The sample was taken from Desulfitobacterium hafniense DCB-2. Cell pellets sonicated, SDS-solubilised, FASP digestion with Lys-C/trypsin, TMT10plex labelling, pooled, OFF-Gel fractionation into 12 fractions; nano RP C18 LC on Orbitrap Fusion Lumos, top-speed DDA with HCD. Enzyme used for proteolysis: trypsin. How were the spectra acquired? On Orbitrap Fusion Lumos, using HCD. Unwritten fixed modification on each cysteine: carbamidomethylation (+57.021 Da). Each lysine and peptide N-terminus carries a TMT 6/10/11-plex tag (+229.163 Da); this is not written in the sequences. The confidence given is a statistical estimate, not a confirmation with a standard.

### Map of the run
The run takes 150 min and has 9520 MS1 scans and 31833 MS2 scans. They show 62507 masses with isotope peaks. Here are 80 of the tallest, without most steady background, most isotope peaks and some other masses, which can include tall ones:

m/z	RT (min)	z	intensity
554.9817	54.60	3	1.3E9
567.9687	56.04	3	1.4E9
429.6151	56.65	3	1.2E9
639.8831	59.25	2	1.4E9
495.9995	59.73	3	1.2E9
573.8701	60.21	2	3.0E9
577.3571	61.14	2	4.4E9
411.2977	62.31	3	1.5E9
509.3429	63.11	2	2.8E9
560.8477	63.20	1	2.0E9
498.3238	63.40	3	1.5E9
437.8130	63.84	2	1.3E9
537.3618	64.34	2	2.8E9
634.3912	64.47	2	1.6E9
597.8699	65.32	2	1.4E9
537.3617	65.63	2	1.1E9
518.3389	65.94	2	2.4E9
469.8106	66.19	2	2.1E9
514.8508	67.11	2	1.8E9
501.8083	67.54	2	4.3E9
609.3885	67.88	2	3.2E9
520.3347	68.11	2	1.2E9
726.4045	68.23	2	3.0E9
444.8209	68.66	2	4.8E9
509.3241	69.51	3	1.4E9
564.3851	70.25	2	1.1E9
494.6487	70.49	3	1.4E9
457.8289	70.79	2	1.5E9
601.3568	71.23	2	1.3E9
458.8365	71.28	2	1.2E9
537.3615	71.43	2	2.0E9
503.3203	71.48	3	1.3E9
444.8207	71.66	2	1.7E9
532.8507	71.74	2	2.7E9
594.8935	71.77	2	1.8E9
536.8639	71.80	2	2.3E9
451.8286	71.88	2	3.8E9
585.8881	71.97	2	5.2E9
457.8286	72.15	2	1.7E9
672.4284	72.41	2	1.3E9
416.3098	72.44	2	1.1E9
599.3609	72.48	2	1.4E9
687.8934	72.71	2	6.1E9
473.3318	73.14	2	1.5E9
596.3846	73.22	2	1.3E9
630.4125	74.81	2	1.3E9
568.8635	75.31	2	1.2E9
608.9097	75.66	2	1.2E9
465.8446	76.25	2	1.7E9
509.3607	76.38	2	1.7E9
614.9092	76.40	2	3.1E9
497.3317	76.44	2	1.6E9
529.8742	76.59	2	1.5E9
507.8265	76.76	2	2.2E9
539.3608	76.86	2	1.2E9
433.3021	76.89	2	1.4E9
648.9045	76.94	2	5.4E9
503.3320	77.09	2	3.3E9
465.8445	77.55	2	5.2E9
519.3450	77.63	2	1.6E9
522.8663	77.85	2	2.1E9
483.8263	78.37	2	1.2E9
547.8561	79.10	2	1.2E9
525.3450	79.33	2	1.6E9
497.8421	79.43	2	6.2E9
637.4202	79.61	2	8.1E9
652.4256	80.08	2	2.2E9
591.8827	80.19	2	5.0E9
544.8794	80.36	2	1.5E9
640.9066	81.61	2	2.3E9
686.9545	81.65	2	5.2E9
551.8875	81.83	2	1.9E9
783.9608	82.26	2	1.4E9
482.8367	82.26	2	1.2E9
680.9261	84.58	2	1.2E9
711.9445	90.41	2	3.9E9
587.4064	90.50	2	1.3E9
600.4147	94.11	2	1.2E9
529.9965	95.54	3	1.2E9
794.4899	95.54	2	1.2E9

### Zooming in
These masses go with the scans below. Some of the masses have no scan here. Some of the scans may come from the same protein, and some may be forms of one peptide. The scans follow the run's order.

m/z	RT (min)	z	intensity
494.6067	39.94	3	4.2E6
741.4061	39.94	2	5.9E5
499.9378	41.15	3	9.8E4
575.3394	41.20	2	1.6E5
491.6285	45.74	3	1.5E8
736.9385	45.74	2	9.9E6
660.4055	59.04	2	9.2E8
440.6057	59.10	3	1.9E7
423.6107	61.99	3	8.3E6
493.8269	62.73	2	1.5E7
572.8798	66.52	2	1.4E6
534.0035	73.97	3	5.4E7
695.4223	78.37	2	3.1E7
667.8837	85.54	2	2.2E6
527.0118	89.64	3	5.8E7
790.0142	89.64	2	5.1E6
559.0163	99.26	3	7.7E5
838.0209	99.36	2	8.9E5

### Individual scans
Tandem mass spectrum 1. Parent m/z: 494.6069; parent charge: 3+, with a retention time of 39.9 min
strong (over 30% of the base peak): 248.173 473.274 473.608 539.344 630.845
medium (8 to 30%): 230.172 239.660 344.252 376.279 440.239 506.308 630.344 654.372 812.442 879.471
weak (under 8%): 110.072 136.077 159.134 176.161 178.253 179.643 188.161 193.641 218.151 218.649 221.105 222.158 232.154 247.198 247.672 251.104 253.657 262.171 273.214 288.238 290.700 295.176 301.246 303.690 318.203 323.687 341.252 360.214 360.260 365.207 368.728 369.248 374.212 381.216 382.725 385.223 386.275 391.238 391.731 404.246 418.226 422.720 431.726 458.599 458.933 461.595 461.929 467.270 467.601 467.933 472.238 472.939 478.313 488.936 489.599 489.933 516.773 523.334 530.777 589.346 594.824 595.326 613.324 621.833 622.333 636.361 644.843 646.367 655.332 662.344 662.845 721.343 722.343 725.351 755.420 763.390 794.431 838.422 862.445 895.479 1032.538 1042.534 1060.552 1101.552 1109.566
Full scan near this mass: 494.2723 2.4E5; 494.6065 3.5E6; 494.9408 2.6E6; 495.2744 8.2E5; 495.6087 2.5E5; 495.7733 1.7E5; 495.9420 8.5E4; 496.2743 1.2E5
Top candidate: RHM(ox)GTDYK
Est. probability: 99%
Annotated peaks:
- y1, 376.279
- y2, 539.344
- y3, 654.372
- y4, 755.420
- y5, 812.442
- b1, 386.275
- b1 2+, 193.641
- b2, 523.334
- b2 2+, 262.171
- b6 2+, 472.238
- y3-H2O, 636.361
- y5-H2O, 794.431
- y6-CH4SO, 895.479
- y7-CH4SO, 1032.538
- b2-NH3, 506.308
- b2-NH3 2+, 253.657
- b6-CH4SO, 879.471
- b7-CH4SO, 1042.534
- prec-CH4SO 3+, 473.274
- prec-NH3 3+, 488.936
- imm(H), 110.072
- imm(Y), 136.077
- whole tag, 230.172

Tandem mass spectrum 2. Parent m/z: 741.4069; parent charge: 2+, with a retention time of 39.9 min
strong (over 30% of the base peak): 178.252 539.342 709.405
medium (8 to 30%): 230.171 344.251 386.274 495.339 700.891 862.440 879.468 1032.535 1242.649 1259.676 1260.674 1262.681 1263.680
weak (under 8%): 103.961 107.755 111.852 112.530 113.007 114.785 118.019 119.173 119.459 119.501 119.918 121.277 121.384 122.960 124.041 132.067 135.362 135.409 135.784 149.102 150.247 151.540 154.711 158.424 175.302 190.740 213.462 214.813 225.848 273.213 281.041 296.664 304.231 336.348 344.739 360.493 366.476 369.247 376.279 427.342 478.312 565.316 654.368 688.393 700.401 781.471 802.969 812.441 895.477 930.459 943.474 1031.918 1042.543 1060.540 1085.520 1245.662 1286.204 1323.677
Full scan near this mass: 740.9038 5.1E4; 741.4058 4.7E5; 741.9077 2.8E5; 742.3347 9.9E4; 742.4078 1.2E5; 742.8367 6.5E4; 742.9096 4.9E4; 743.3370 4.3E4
The same neutral mass as scan 1, in a different charge state and at about the same time. Shared peaks include that scan's b1, y1, y2, y3 and y5.
Top candidate: RHM(ox)GTDYK
Est. probability: 99%
Annotated peaks:
- y1, 376.279
- y2, 539.342
- y3, 654.368
- y5, 812.441
- b1, 386.274
- b6, 943.474
- y6-CH4SO, 895.477
- y7-CH4SO, 1032.535
- b6-CH4SO, 879.468
- a2, 495.339
- prec-CH4SO 2+, 709.405
- whole tag, 230.171

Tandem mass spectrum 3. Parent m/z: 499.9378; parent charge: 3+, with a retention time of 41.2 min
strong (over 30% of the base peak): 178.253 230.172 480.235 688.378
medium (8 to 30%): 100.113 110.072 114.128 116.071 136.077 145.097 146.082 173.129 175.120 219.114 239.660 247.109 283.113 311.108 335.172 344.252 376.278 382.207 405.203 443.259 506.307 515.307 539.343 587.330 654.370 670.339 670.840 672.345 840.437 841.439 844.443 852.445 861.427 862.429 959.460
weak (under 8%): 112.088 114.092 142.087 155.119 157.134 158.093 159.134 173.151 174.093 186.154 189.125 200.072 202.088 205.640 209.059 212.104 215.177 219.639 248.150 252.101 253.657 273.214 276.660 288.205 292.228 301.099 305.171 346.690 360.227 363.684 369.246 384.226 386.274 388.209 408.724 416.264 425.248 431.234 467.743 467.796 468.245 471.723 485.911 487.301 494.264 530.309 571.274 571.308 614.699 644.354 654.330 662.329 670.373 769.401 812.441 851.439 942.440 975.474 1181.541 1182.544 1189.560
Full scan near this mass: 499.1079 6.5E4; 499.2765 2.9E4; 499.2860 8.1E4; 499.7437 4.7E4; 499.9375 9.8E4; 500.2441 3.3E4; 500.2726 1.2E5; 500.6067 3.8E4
Against scan 2, the neutral mass is about 15.99 Da heavier. The peaks in common include that scan's b1, y1, y2, y3 and y5. Shifted by that mass: scan 2's b6 to 959.460.
Top candidate: RHM(diox)GTDYK
Est. probability: 90%
Annotated peaks:
- y1, 376.278
- y2, 539.343
- y3, 654.370
- y5, 812.441
- y6, 975.474
- b1, 386.274
- b5, 844.443
- b6, 959.460
- b6 2+, 480.235
- b2-NH3, 506.307
- b2-NH3 2+, 253.657
- b3-NH3 2+, 335.172
- b4-NH3 2+, 363.684
- b6-NH3, 942.440
- b6-NH3 2+, 471.723
- prec-NH3 3+, 494.264
- imm(H), 110.072
- imm(R-NH3), 112.088
- imm(Y), 136.077
- whole tag, 230.172

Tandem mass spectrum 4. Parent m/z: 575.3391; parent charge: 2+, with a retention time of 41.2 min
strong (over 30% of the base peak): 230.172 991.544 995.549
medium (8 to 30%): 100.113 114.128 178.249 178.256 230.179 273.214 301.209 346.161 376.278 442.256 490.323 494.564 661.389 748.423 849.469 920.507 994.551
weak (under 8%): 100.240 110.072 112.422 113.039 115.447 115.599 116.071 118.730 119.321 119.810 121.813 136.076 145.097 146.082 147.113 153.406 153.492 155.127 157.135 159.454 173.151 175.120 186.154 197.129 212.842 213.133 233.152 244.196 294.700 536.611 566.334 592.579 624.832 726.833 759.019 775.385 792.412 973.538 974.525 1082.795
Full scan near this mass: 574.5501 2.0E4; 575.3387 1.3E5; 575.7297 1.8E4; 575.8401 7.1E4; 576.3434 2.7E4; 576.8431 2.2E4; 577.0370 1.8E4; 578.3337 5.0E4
Top candidate: ATSGNNK
Est. probability: 90%
Annotated peaks:
- y1, 376.278
- y2, 490.323
- y4, 661.389
- y5, 748.423
- y6, 849.469
- b1, 301.209
- a1, 273.214
- prec-H2O 2+, 566.334
- whole tag, 230.172

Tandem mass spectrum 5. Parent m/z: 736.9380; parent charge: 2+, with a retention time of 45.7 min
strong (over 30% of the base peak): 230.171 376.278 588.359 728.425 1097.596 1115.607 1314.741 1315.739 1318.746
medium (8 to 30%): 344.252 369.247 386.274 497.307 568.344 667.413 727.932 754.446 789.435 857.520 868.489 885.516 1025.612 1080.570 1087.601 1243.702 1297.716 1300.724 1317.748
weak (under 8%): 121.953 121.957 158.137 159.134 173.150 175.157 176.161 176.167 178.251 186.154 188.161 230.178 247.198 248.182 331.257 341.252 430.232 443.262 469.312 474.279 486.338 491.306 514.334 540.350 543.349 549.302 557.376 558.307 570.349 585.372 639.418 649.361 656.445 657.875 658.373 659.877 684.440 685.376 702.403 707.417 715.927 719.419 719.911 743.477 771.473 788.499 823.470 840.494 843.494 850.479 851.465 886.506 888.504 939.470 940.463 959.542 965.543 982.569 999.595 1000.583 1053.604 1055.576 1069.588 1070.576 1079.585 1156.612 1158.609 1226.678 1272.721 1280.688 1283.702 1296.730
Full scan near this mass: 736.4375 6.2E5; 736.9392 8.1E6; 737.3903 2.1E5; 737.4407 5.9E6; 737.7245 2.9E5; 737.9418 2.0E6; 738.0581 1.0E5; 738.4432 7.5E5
Top candidate: RQAVSNPDK
Est. probability: 99%
Annotated peaks:
- y1, 376.278
- y2, 491.306
- y3, 588.359
- y4, 702.403
- y5, 789.435
- y6, 888.504
- y7, 959.542
- y8, 1087.601
- b1, 386.274
- b2, 514.334
- b3, 585.372
- b4, 684.440
- b5, 771.473
- b6, 885.516
- b6 2+, 443.262
- b7, 982.569
- b8, 1097.596
- b8 2+, 549.302
- y2-NH3, 474.279
- y3-H2O, 570.349
- y4-NH3, 685.376
- y8-H2O, 1069.588
- y8-NH3, 1070.576
- b2-NH3, 497.307
- b3-NH3, 568.344
- b4-NH3, 667.413
- b5-NH3, 754.446
- b6-NH3, 868.489
- b7-NH3, 965.543
- b8-H2O, 1079.585
- b8-NH3, 1080.570
- a2, 486.338
- a3, 557.376
- a4, 656.445
- a5, 743.477
- a6, 857.520
- prec-H2O 2+, 727.932
- prec-NH3 2+, 728.425
- whole tag, 230.171

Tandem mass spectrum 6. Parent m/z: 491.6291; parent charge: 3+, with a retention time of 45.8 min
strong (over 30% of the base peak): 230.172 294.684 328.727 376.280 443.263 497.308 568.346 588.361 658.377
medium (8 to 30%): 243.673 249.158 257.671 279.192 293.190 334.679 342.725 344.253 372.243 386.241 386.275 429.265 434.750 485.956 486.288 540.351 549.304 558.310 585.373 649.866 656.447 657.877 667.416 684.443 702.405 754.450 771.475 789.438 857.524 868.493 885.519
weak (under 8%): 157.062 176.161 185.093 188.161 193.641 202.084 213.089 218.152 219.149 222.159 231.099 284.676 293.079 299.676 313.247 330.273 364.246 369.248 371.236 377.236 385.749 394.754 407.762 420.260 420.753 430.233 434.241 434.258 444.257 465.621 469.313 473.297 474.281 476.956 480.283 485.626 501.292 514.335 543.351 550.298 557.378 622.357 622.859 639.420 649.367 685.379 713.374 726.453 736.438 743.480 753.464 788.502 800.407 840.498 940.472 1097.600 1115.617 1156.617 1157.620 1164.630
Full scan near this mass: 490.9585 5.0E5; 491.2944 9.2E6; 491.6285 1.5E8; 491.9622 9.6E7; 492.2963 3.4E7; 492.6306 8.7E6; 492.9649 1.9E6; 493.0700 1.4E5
Same neutral mass as scan 5, in a different charge state and at about the same time. Shared peaks include that scan's b6, b6 2+, b8, b8 2+, y1, y3, y4 and y5.
Top candidate: RQAVSNPDK
Est. probability: 99%
Annotated peaks:
- y1, 376.280
- y3, 588.361
- y3 2+, 294.684
- y4, 702.405
- y5, 789.438
- b1, 386.275
- b1 2+, 193.641
- b2, 514.335
- b2 2+, 257.671
- b3, 585.373
- b3 2+, 293.190
- b4, 684.443
- b4 2+, 342.725
- b5, 771.475
- b5 2+, 386.241
- b6, 885.519
- b6 2+, 443.263
- b8, 1097.600
- b8 2+, 549.304
- y2-H2O, 473.297
- y2-NH3, 474.281
- y4-NH3, 685.379
- b2-NH3, 497.308
- b2-NH3 2+, 249.158
- b3-NH3, 568.346
- b3-NH3 2+, 284.676
- b4-NH3, 667.416
- b5-H2O, 753.464
- b5-NH3, 754.450
- b5-H2O 2+, 377.236
- b6-NH3, 868.493
- b6-H2O 2+, 434.258
- b6-NH3 2+, 434.750
- a3, 557.378
- a4, 656.447
- a5, 743.480
- a6, 857.524
- prec-H2O 3+, 485.626
- prec-NH3 3+, 485.956
- int(PD-CO), 185.093
- int(SN), 202.084
- int(PD), 213.089
- whole tag, 230.172
- prec-NH3 3+ iso1, 486.288

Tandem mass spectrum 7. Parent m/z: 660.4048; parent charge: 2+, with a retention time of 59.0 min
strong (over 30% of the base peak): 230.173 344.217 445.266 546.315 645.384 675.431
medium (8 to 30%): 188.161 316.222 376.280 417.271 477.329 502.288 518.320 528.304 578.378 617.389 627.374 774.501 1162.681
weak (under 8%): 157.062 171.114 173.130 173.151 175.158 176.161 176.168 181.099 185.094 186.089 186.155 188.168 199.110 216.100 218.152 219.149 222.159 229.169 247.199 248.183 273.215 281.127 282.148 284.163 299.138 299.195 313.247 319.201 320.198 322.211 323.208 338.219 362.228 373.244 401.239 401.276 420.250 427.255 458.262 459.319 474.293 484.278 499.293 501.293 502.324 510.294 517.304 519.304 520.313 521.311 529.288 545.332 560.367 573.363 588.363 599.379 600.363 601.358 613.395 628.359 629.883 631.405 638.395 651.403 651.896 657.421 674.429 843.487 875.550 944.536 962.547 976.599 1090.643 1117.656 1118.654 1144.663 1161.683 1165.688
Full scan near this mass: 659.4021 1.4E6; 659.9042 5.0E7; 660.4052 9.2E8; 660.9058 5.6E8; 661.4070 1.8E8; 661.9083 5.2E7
Top candidate: NTTVPTTK
Est. probability: 99%
Annotated peaks:
- y1, 376.280
- y2, 477.329
- y3, 578.378
- y4, 675.431
- y4 2+, 338.219
- y5, 774.501
- y6, 875.550
- y7, 976.599
- b1, 344.217
- b2, 445.266
- b3, 546.315
- b4, 645.384
- b6, 843.487
- b7, 944.536
- y2-H2O, 459.319
- y3-H2O, 560.367
- y4-H2O, 657.421
- b2-H2O, 427.255
- b3-H2O, 528.304
- b3-NH3, 529.288
- b4-H2O, 627.374
- b4-NH3, 628.359
- a1, 316.222
- a2, 417.271
- a3, 518.320
- a4, 617.389
- prec-H2O 2+, 651.403
- prec-NH3 2+, 651.896
- int(PT-CO), 171.114
- int(PT-H2O), 181.099
- int(PT), 199.110
- whole tag, 230.173

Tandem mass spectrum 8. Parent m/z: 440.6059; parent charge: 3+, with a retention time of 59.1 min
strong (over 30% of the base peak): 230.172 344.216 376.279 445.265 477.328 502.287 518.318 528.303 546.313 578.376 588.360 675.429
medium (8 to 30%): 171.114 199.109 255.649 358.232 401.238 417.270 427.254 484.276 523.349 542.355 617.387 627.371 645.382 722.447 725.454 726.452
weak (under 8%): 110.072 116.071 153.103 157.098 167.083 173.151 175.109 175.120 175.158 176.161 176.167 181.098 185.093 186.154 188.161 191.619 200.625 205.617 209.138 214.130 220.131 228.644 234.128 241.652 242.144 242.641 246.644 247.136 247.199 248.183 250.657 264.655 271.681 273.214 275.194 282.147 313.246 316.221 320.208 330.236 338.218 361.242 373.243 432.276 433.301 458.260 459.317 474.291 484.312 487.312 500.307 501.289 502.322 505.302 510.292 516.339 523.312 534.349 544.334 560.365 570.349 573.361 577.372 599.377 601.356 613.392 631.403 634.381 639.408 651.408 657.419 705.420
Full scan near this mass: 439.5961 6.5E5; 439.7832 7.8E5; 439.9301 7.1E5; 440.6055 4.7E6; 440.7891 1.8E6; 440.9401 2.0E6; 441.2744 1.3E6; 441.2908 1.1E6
Same neutral mass as scan 7, at another charge and at about the same time. Shared peaks include that scan's b2, b3, b4, y1, y2, y3, y4 and y4 2+.
Top candidate: NTTVPTTK
Est. probability: 99%
Annotated peaks:
- y1, 376.279
- y2, 477.328
- y3, 578.376
- y4, 675.429
- y4 2+, 338.218
- b1, 344.216
- b2, 445.265
- b3, 546.313
- b4, 645.382
- y2-H2O, 459.317
- y3-H2O, 560.365
- y4-H2O, 657.419
- b2-H2O, 427.254
- b3-H2O, 528.303
- b4-H2O, 627.371
- a1, 316.221
- a2, 417.270
- a3, 518.318
- a4, 617.387
- int(PT-CO), 171.114
- int(PT-H2O), 181.098
- int(PT), 199.109
- whole tag, 230.172

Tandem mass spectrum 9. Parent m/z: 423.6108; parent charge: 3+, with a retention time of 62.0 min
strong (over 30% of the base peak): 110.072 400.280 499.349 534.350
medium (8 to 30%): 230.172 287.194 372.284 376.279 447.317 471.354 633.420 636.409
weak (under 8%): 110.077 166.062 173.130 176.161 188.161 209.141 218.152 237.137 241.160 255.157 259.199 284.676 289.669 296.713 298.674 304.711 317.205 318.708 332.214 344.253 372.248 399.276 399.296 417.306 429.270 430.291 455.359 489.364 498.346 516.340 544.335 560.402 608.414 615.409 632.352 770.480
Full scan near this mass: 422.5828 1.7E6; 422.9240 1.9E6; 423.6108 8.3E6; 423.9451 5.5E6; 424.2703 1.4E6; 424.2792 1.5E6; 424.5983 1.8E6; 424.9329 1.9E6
Top candidate: GIVHVSAK
Est. probability: 99%
Annotated peaks:
- y1, 376.279
- y2, 447.317
- y3, 534.350
- y4, 633.420
- y5, 770.480
- b1, 287.194
- b2, 400.280
- b3, 499.349
- b4, 636.409
- b4 2+, 318.708
- y2-NH3, 430.291
- y3-H2O, 516.340
- y4-H2O, 615.409
- a1, 259.199
- a2, 372.284
- a3, 471.354
- a4, 608.414
- int(VH-CO), 209.141
- int(VH), 237.137
- imm(H), 110.072
- whole tag, 230.172

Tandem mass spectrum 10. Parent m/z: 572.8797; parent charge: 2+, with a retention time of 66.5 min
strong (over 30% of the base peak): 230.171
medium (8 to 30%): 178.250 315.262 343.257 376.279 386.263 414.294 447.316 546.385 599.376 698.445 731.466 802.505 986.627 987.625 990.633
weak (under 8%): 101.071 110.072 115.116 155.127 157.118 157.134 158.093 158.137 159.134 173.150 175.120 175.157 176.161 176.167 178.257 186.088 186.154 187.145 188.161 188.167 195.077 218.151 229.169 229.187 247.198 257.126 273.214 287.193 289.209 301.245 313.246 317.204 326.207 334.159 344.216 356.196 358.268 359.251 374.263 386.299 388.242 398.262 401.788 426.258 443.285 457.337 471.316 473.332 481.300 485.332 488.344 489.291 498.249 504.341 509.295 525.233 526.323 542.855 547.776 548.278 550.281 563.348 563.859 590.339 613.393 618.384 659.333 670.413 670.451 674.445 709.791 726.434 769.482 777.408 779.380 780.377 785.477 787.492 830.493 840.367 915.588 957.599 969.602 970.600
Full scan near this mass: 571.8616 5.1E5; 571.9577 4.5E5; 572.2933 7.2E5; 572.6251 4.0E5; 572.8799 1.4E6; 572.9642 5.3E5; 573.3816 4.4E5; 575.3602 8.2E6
Top candidate: LAGQVAK
Est. probability: 99%
Annotated peaks:
- y1, 376.279
- y2, 447.316
- y3, 546.385
- y4, 674.445
- y5, 731.466
- y6, 802.505
- b1, 343.257
- b2, 414.294
- b3, 471.316
- b4, 599.376
- b5, 698.445
- b6, 769.482
- y1-H2O, 358.268
- y1-NH3, 359.251
- y6-NH3, 785.477
- a1, 315.262
- a2, 386.299
- a5, 670.451
- int(AGQ), 257.126
- int(AGQV), 356.196
- imm(Q), 101.071
- whole tag, 230.171

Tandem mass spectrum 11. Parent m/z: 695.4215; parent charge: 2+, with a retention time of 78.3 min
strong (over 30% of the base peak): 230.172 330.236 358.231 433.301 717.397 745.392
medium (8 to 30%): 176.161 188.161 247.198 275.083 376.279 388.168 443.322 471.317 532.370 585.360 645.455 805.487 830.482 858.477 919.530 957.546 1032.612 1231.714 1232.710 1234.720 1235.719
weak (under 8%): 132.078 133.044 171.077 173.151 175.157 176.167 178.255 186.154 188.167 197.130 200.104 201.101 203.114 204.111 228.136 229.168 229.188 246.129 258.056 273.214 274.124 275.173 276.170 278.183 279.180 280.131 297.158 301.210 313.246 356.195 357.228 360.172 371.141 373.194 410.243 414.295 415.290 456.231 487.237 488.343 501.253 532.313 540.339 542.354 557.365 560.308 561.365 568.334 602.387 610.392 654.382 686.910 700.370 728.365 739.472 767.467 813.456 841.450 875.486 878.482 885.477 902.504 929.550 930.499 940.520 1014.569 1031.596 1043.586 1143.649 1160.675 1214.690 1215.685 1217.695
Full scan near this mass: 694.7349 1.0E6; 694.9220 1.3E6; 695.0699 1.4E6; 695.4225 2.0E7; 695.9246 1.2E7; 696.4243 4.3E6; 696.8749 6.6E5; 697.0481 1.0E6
Top candidate: QINCLVGK
Est. probability: 99%
Annotated peaks:
- y1, 376.279
- y2, 433.301
- y3, 532.370
- y4, 645.455
- y5, 805.487
- y6, 919.530
- y7, 1032.612
- b1, 358.231
- b2, 471.317
- b3, 585.360
- b4, 745.392
- b5, 858.477
- b6, 957.546
- b7, 1014.569
- y2-H2O, 415.290
- y6-NH3, 902.504
- b3-NH3, 568.334
- b4-NH3, 728.365
- b5-NH3, 841.450
- b6-NH3, 940.520
- a1, 330.236
- a2, 443.322
- a3, 557.365
- a4, 717.397
- a5, 830.482
- a6, 929.550
- prec-NH3 2+, 686.910
- int(IN), 228.136
- int(CL-CO), 246.129
- int(CL), 274.124
- int(NC), 275.083
- int(CLV), 373.194
- int(INC), 388.168
- int(NCLV), 487.237
- int(INCL), 501.253
- imm(C(cam)), 133.044
- whole tag, 230.172

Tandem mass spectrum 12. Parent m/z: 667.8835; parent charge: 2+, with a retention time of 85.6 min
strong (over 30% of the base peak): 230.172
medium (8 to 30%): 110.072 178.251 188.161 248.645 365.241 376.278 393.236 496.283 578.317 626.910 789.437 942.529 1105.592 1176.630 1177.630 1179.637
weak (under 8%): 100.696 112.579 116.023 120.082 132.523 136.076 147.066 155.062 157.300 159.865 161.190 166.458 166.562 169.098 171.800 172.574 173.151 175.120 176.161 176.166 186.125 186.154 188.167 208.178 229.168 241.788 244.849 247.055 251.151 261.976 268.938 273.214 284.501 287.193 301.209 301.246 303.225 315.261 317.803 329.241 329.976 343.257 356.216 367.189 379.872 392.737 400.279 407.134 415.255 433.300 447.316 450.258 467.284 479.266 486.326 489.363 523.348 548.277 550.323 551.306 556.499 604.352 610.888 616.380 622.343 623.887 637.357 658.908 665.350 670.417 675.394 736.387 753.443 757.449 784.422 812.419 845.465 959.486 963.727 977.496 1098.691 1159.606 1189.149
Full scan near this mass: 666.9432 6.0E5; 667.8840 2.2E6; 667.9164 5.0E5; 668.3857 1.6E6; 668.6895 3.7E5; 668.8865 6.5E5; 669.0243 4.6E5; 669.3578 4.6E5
Top candidate: YGQSFFK
Est. probability: 99%
Annotated peaks:
- y1, 376.278
- y2, 523.348
- y3, 670.417
- y4, 757.449
- y6, 942.529
- b1, 393.236
- b2, 450.258
- b3, 578.317
- b4, 665.350
- b5, 812.419
- b6, 959.486
- a1, 365.241
- a3, 550.323
- a4, 637.357
- a5, 784.422
- imm(F), 120.082
- imm(Y), 136.076
- whole tag, 230.172

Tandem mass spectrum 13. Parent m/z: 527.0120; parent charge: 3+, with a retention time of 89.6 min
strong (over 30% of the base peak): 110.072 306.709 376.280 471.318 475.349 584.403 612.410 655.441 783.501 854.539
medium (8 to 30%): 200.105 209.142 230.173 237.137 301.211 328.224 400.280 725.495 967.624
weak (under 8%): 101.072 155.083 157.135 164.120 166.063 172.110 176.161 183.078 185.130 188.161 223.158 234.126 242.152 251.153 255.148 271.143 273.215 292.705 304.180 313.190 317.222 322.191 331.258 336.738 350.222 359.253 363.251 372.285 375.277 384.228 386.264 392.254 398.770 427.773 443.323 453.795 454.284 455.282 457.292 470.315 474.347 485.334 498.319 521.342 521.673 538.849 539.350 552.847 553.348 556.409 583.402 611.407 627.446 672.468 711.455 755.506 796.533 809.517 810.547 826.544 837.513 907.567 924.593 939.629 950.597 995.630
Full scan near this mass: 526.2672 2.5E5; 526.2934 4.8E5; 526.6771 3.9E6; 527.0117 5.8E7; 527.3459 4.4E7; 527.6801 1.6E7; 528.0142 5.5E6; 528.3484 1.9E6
Top candidate: AVALAQALHVK
Est. probability: 99%
Annotated peaks:
- y1, 376.280
- y2, 475.349
- y3, 612.410
- y3 2+, 306.709
- y4, 725.495
- y4 2+, 363.251
- y5, 796.533
- y5 2+, 398.770
- y6, 924.593
- y7, 995.630
- y7 2+, 498.319
- b1, 301.211
- b2, 400.280
- b3, 471.318
- b4, 584.403
- b5, 655.441
- b6, 783.501
- b7, 854.539
- b8, 967.624
- b9 2+, 552.847
- y1-NH3, 359.253
- y6-NH3, 907.567
- y6-NH3 2+, 454.284
- b7-NH3, 837.513
- b8-NH3, 950.597
- a1, 273.215
- a2, 372.285
- a3, 443.323
- a4, 556.409
- a5, 627.446
- a6, 755.506
- a7, 826.544
- a8, 939.629
- prec-NH3 3+, 521.342
- int(AL-CO), 157.135
- int(AQ-CO), 172.110
- int(AL), 185.130
- int(AQ), 200.105
- int(HV-CO), 209.142
- int(LH-CO), 223.158
- int(HV), 237.137
- int(LH), 251.153
- int(AQA), 271.143
- int(LAQ), 313.190
- int(ALH), 322.191
- int(LHV), 350.222
- int(ALAQ), 384.228
- imm(Q), 101.072
- imm(H), 110.072
- whole tag, 230.173
- prec-NH3 3+ iso1, 521.673
- b9 2+ iso1, 553.348

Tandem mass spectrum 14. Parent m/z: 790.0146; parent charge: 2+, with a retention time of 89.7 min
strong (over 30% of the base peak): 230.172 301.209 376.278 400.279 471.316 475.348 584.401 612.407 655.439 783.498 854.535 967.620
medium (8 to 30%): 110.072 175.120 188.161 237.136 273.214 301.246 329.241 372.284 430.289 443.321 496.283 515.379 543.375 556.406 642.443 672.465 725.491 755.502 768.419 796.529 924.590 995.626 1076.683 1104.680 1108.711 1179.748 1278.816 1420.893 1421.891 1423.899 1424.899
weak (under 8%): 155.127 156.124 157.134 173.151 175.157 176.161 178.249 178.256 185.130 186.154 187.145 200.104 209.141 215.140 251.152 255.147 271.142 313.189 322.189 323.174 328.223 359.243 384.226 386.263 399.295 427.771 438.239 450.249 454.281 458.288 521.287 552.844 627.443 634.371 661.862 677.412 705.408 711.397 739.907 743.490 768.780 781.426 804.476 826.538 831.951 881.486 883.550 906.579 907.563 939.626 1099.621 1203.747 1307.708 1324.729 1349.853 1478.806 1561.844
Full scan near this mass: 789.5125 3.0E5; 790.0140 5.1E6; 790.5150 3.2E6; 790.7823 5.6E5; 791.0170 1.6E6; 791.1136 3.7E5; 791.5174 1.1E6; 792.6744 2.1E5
Same neutral mass as scan 13, in a different charge state and at about the same time. Shared peaks include that scan's b9 2+, y1, y2, y3, y4, y5, y6 and y7.
Top candidate: AVALAQALHVK
Est. probability: 99%
Annotated peaks:
- y1, 376.278
- y2, 475.348
- y3, 612.407
- y4, 725.491
- y5, 796.529
- y6, 924.590
- y7, 995.626
- y8, 1108.711
- y9, 1179.748
- y10, 1278.816
- b1, 301.209
- b2, 400.279
- b3, 471.316
- b4, 584.401
- b5, 655.439
- b6, 783.498
- b7, 854.535
- b8, 967.620
- b9, 1104.680
- b9 2+, 552.844
- b10, 1203.747
- y6-NH3, 907.563
- y6-NH3 2+, 454.281
- a1, 273.214
- a2, 372.284
- a3, 443.321
- a4, 556.406
- a5, 627.443
- a6, 755.502
- a7, 826.538
- a8, 939.626
- a9, 1076.683
- int(AL-CO), 157.134
- int(AL), 185.130
- int(AQ), 200.104
- int(HV-CO), 209.141
- int(HV), 237.136
- int(LH), 251.152
- int(AQA), 271.142
- int(LAQ), 313.189
- int(ALH), 322.189
- int(ALAQ), 384.226
- int(QALH), 450.249
- imm(H), 110.072
- whole tag, 230.172

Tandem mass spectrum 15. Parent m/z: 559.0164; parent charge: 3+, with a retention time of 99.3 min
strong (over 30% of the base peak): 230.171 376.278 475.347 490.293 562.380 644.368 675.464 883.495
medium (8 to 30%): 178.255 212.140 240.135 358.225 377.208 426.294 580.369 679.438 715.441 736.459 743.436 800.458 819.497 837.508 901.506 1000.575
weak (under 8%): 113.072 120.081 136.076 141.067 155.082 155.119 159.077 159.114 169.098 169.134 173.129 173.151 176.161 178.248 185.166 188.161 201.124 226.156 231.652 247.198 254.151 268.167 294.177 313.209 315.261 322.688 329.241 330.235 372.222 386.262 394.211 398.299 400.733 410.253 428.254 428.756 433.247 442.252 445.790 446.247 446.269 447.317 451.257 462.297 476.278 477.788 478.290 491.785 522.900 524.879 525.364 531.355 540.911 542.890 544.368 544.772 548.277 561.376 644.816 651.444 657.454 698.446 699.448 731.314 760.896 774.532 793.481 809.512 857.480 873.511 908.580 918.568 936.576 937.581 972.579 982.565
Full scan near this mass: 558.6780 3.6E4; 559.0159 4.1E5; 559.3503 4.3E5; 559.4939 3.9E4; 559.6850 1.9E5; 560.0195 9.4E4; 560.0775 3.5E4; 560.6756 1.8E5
Top candidate: M(ox)LPGVGTVISVK
Est. probability: 99%
Annotated peaks:
- y1, 376.278
- y2, 475.347
- y3, 562.380
- y4, 675.464
- y5, 774.532
- b1, 377.208
- b2, 490.293
- b4, 644.368
- b5, 743.436
- b6, 800.458
- b7, 901.506
- b8, 1000.575
- y3-H2O, 544.368
- y4-H2O, 657.454
- b2-CH4SO, 426.294
- b4-CH4SO, 580.369
- b5-CH4SO, 679.438
- b6-CH4SO, 736.459
- b7-CH4SO, 837.508
- b7-H2O, 883.495
- b8-CH4SO, 936.576
- b8-H2O, 982.565
- a2, 462.297
- a5, 715.441
- a7, 873.511
- a8, 972.579
- int(GT-H2O), 141.067
- int(PG), 155.082
- int(GT), 159.077
- int(TV-CO), 173.129
- int(TV), 201.124
- int(PGV), 254.151
- int(LPG), 268.167
- whole tag, 230.171
- b8-CH4SO iso1, 937.581

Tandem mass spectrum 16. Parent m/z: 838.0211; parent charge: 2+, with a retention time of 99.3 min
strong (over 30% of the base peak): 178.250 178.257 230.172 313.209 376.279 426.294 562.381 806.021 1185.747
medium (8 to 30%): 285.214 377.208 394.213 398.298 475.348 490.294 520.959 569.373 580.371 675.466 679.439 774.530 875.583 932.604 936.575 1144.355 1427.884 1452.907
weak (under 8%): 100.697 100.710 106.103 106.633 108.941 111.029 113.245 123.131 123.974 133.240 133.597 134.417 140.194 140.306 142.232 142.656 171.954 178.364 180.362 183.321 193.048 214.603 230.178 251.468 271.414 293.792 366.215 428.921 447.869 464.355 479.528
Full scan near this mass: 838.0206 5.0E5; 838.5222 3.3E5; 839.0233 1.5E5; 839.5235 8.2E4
The same neutral mass as scan 15, at another charge and at about the same time. Recurring here: that scan's b1, b2, y1, y2, y3, y4 and y5.
Top candidate: M(ox)LPGVGTVISVK
Est. probability: 99%
Annotated peaks:
- y1, 376.279
- y2, 475.348
- y3, 562.381
- y4, 675.466
- y5, 774.530
- y6, 875.583
- y7, 932.604
- y10, 1185.747
- b1, 377.208
- b2, 490.294
- b2-CH4SO, 426.294
- b4-CH4SO, 580.371
- b5-CH4SO, 679.439
- b8-CH4SO, 936.575
- prec-CH4SO 2+, 806.021
- whole tag, 230.172

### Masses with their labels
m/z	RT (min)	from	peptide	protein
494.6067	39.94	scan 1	RHM(ox)GTDYK	dnaK
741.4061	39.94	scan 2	RHM(ox)GTDYK	dnaK
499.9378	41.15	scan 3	RHM(diox)GTDYK	dnaK
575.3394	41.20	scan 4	ATSGNNK	dnaK
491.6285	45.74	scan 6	RQAVSNPDK	dnaK
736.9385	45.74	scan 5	RQAVSNPDK	dnaK
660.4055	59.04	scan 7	NTTVPTTK	dnaK
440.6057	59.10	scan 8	NTTVPTTK	dnaK
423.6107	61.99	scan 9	GIVHVSAK	dnaK
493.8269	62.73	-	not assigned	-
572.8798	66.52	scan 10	LAGQVAK	dnaK
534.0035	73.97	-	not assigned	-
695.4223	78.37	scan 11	QINCLVGK	Hydroxypyruvate isomerase (B8G117)
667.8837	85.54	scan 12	YGQSFFK	Uroporphyrinogen decarboxylase (URO-D) domain-containing protein (B8FQI1)
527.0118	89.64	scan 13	AVALAQALHVK	Hydroxypyruvate isomerase (B8G117)
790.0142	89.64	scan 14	AVALAQALHVK	Hydroxypyruvate isomerase (B8G117)
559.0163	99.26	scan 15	M(ox)LPGVGTVISVK	Uroporphyrinogen decarboxylase (URO-D) domain-containing protein (B8FQI1)
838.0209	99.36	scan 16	M(ox)LPGVGTVISVK	Uroporphyrinogen decarboxylase (URO-D) domain-containing protein (B8FQI1)

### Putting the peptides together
- Scans 1, 2, 3, 4, 5, 6, 7, 8, 9 and 10: 6 peptides of Chaperone protein DnaK (dnaK, B8FUN4). These scans cover residues 49-64, 71-78, 191-197, 386-393 and 453-460 of its 614 residues.
- Scans 11, 13 and 14: 2 peptides of Hydroxypyruvate isomerase (Dhaf_1174, B8G117). These scans cover residues 94-112 of its 262 residues.
- Scans 12, 15 and 16: 2 peptides of Uroporphyrinogen decarboxylase (URO-D) domain-containing protein (Dhaf_1828, B8FQI1). These scans cover residues 291-302 and 320-326 of its 331 residues.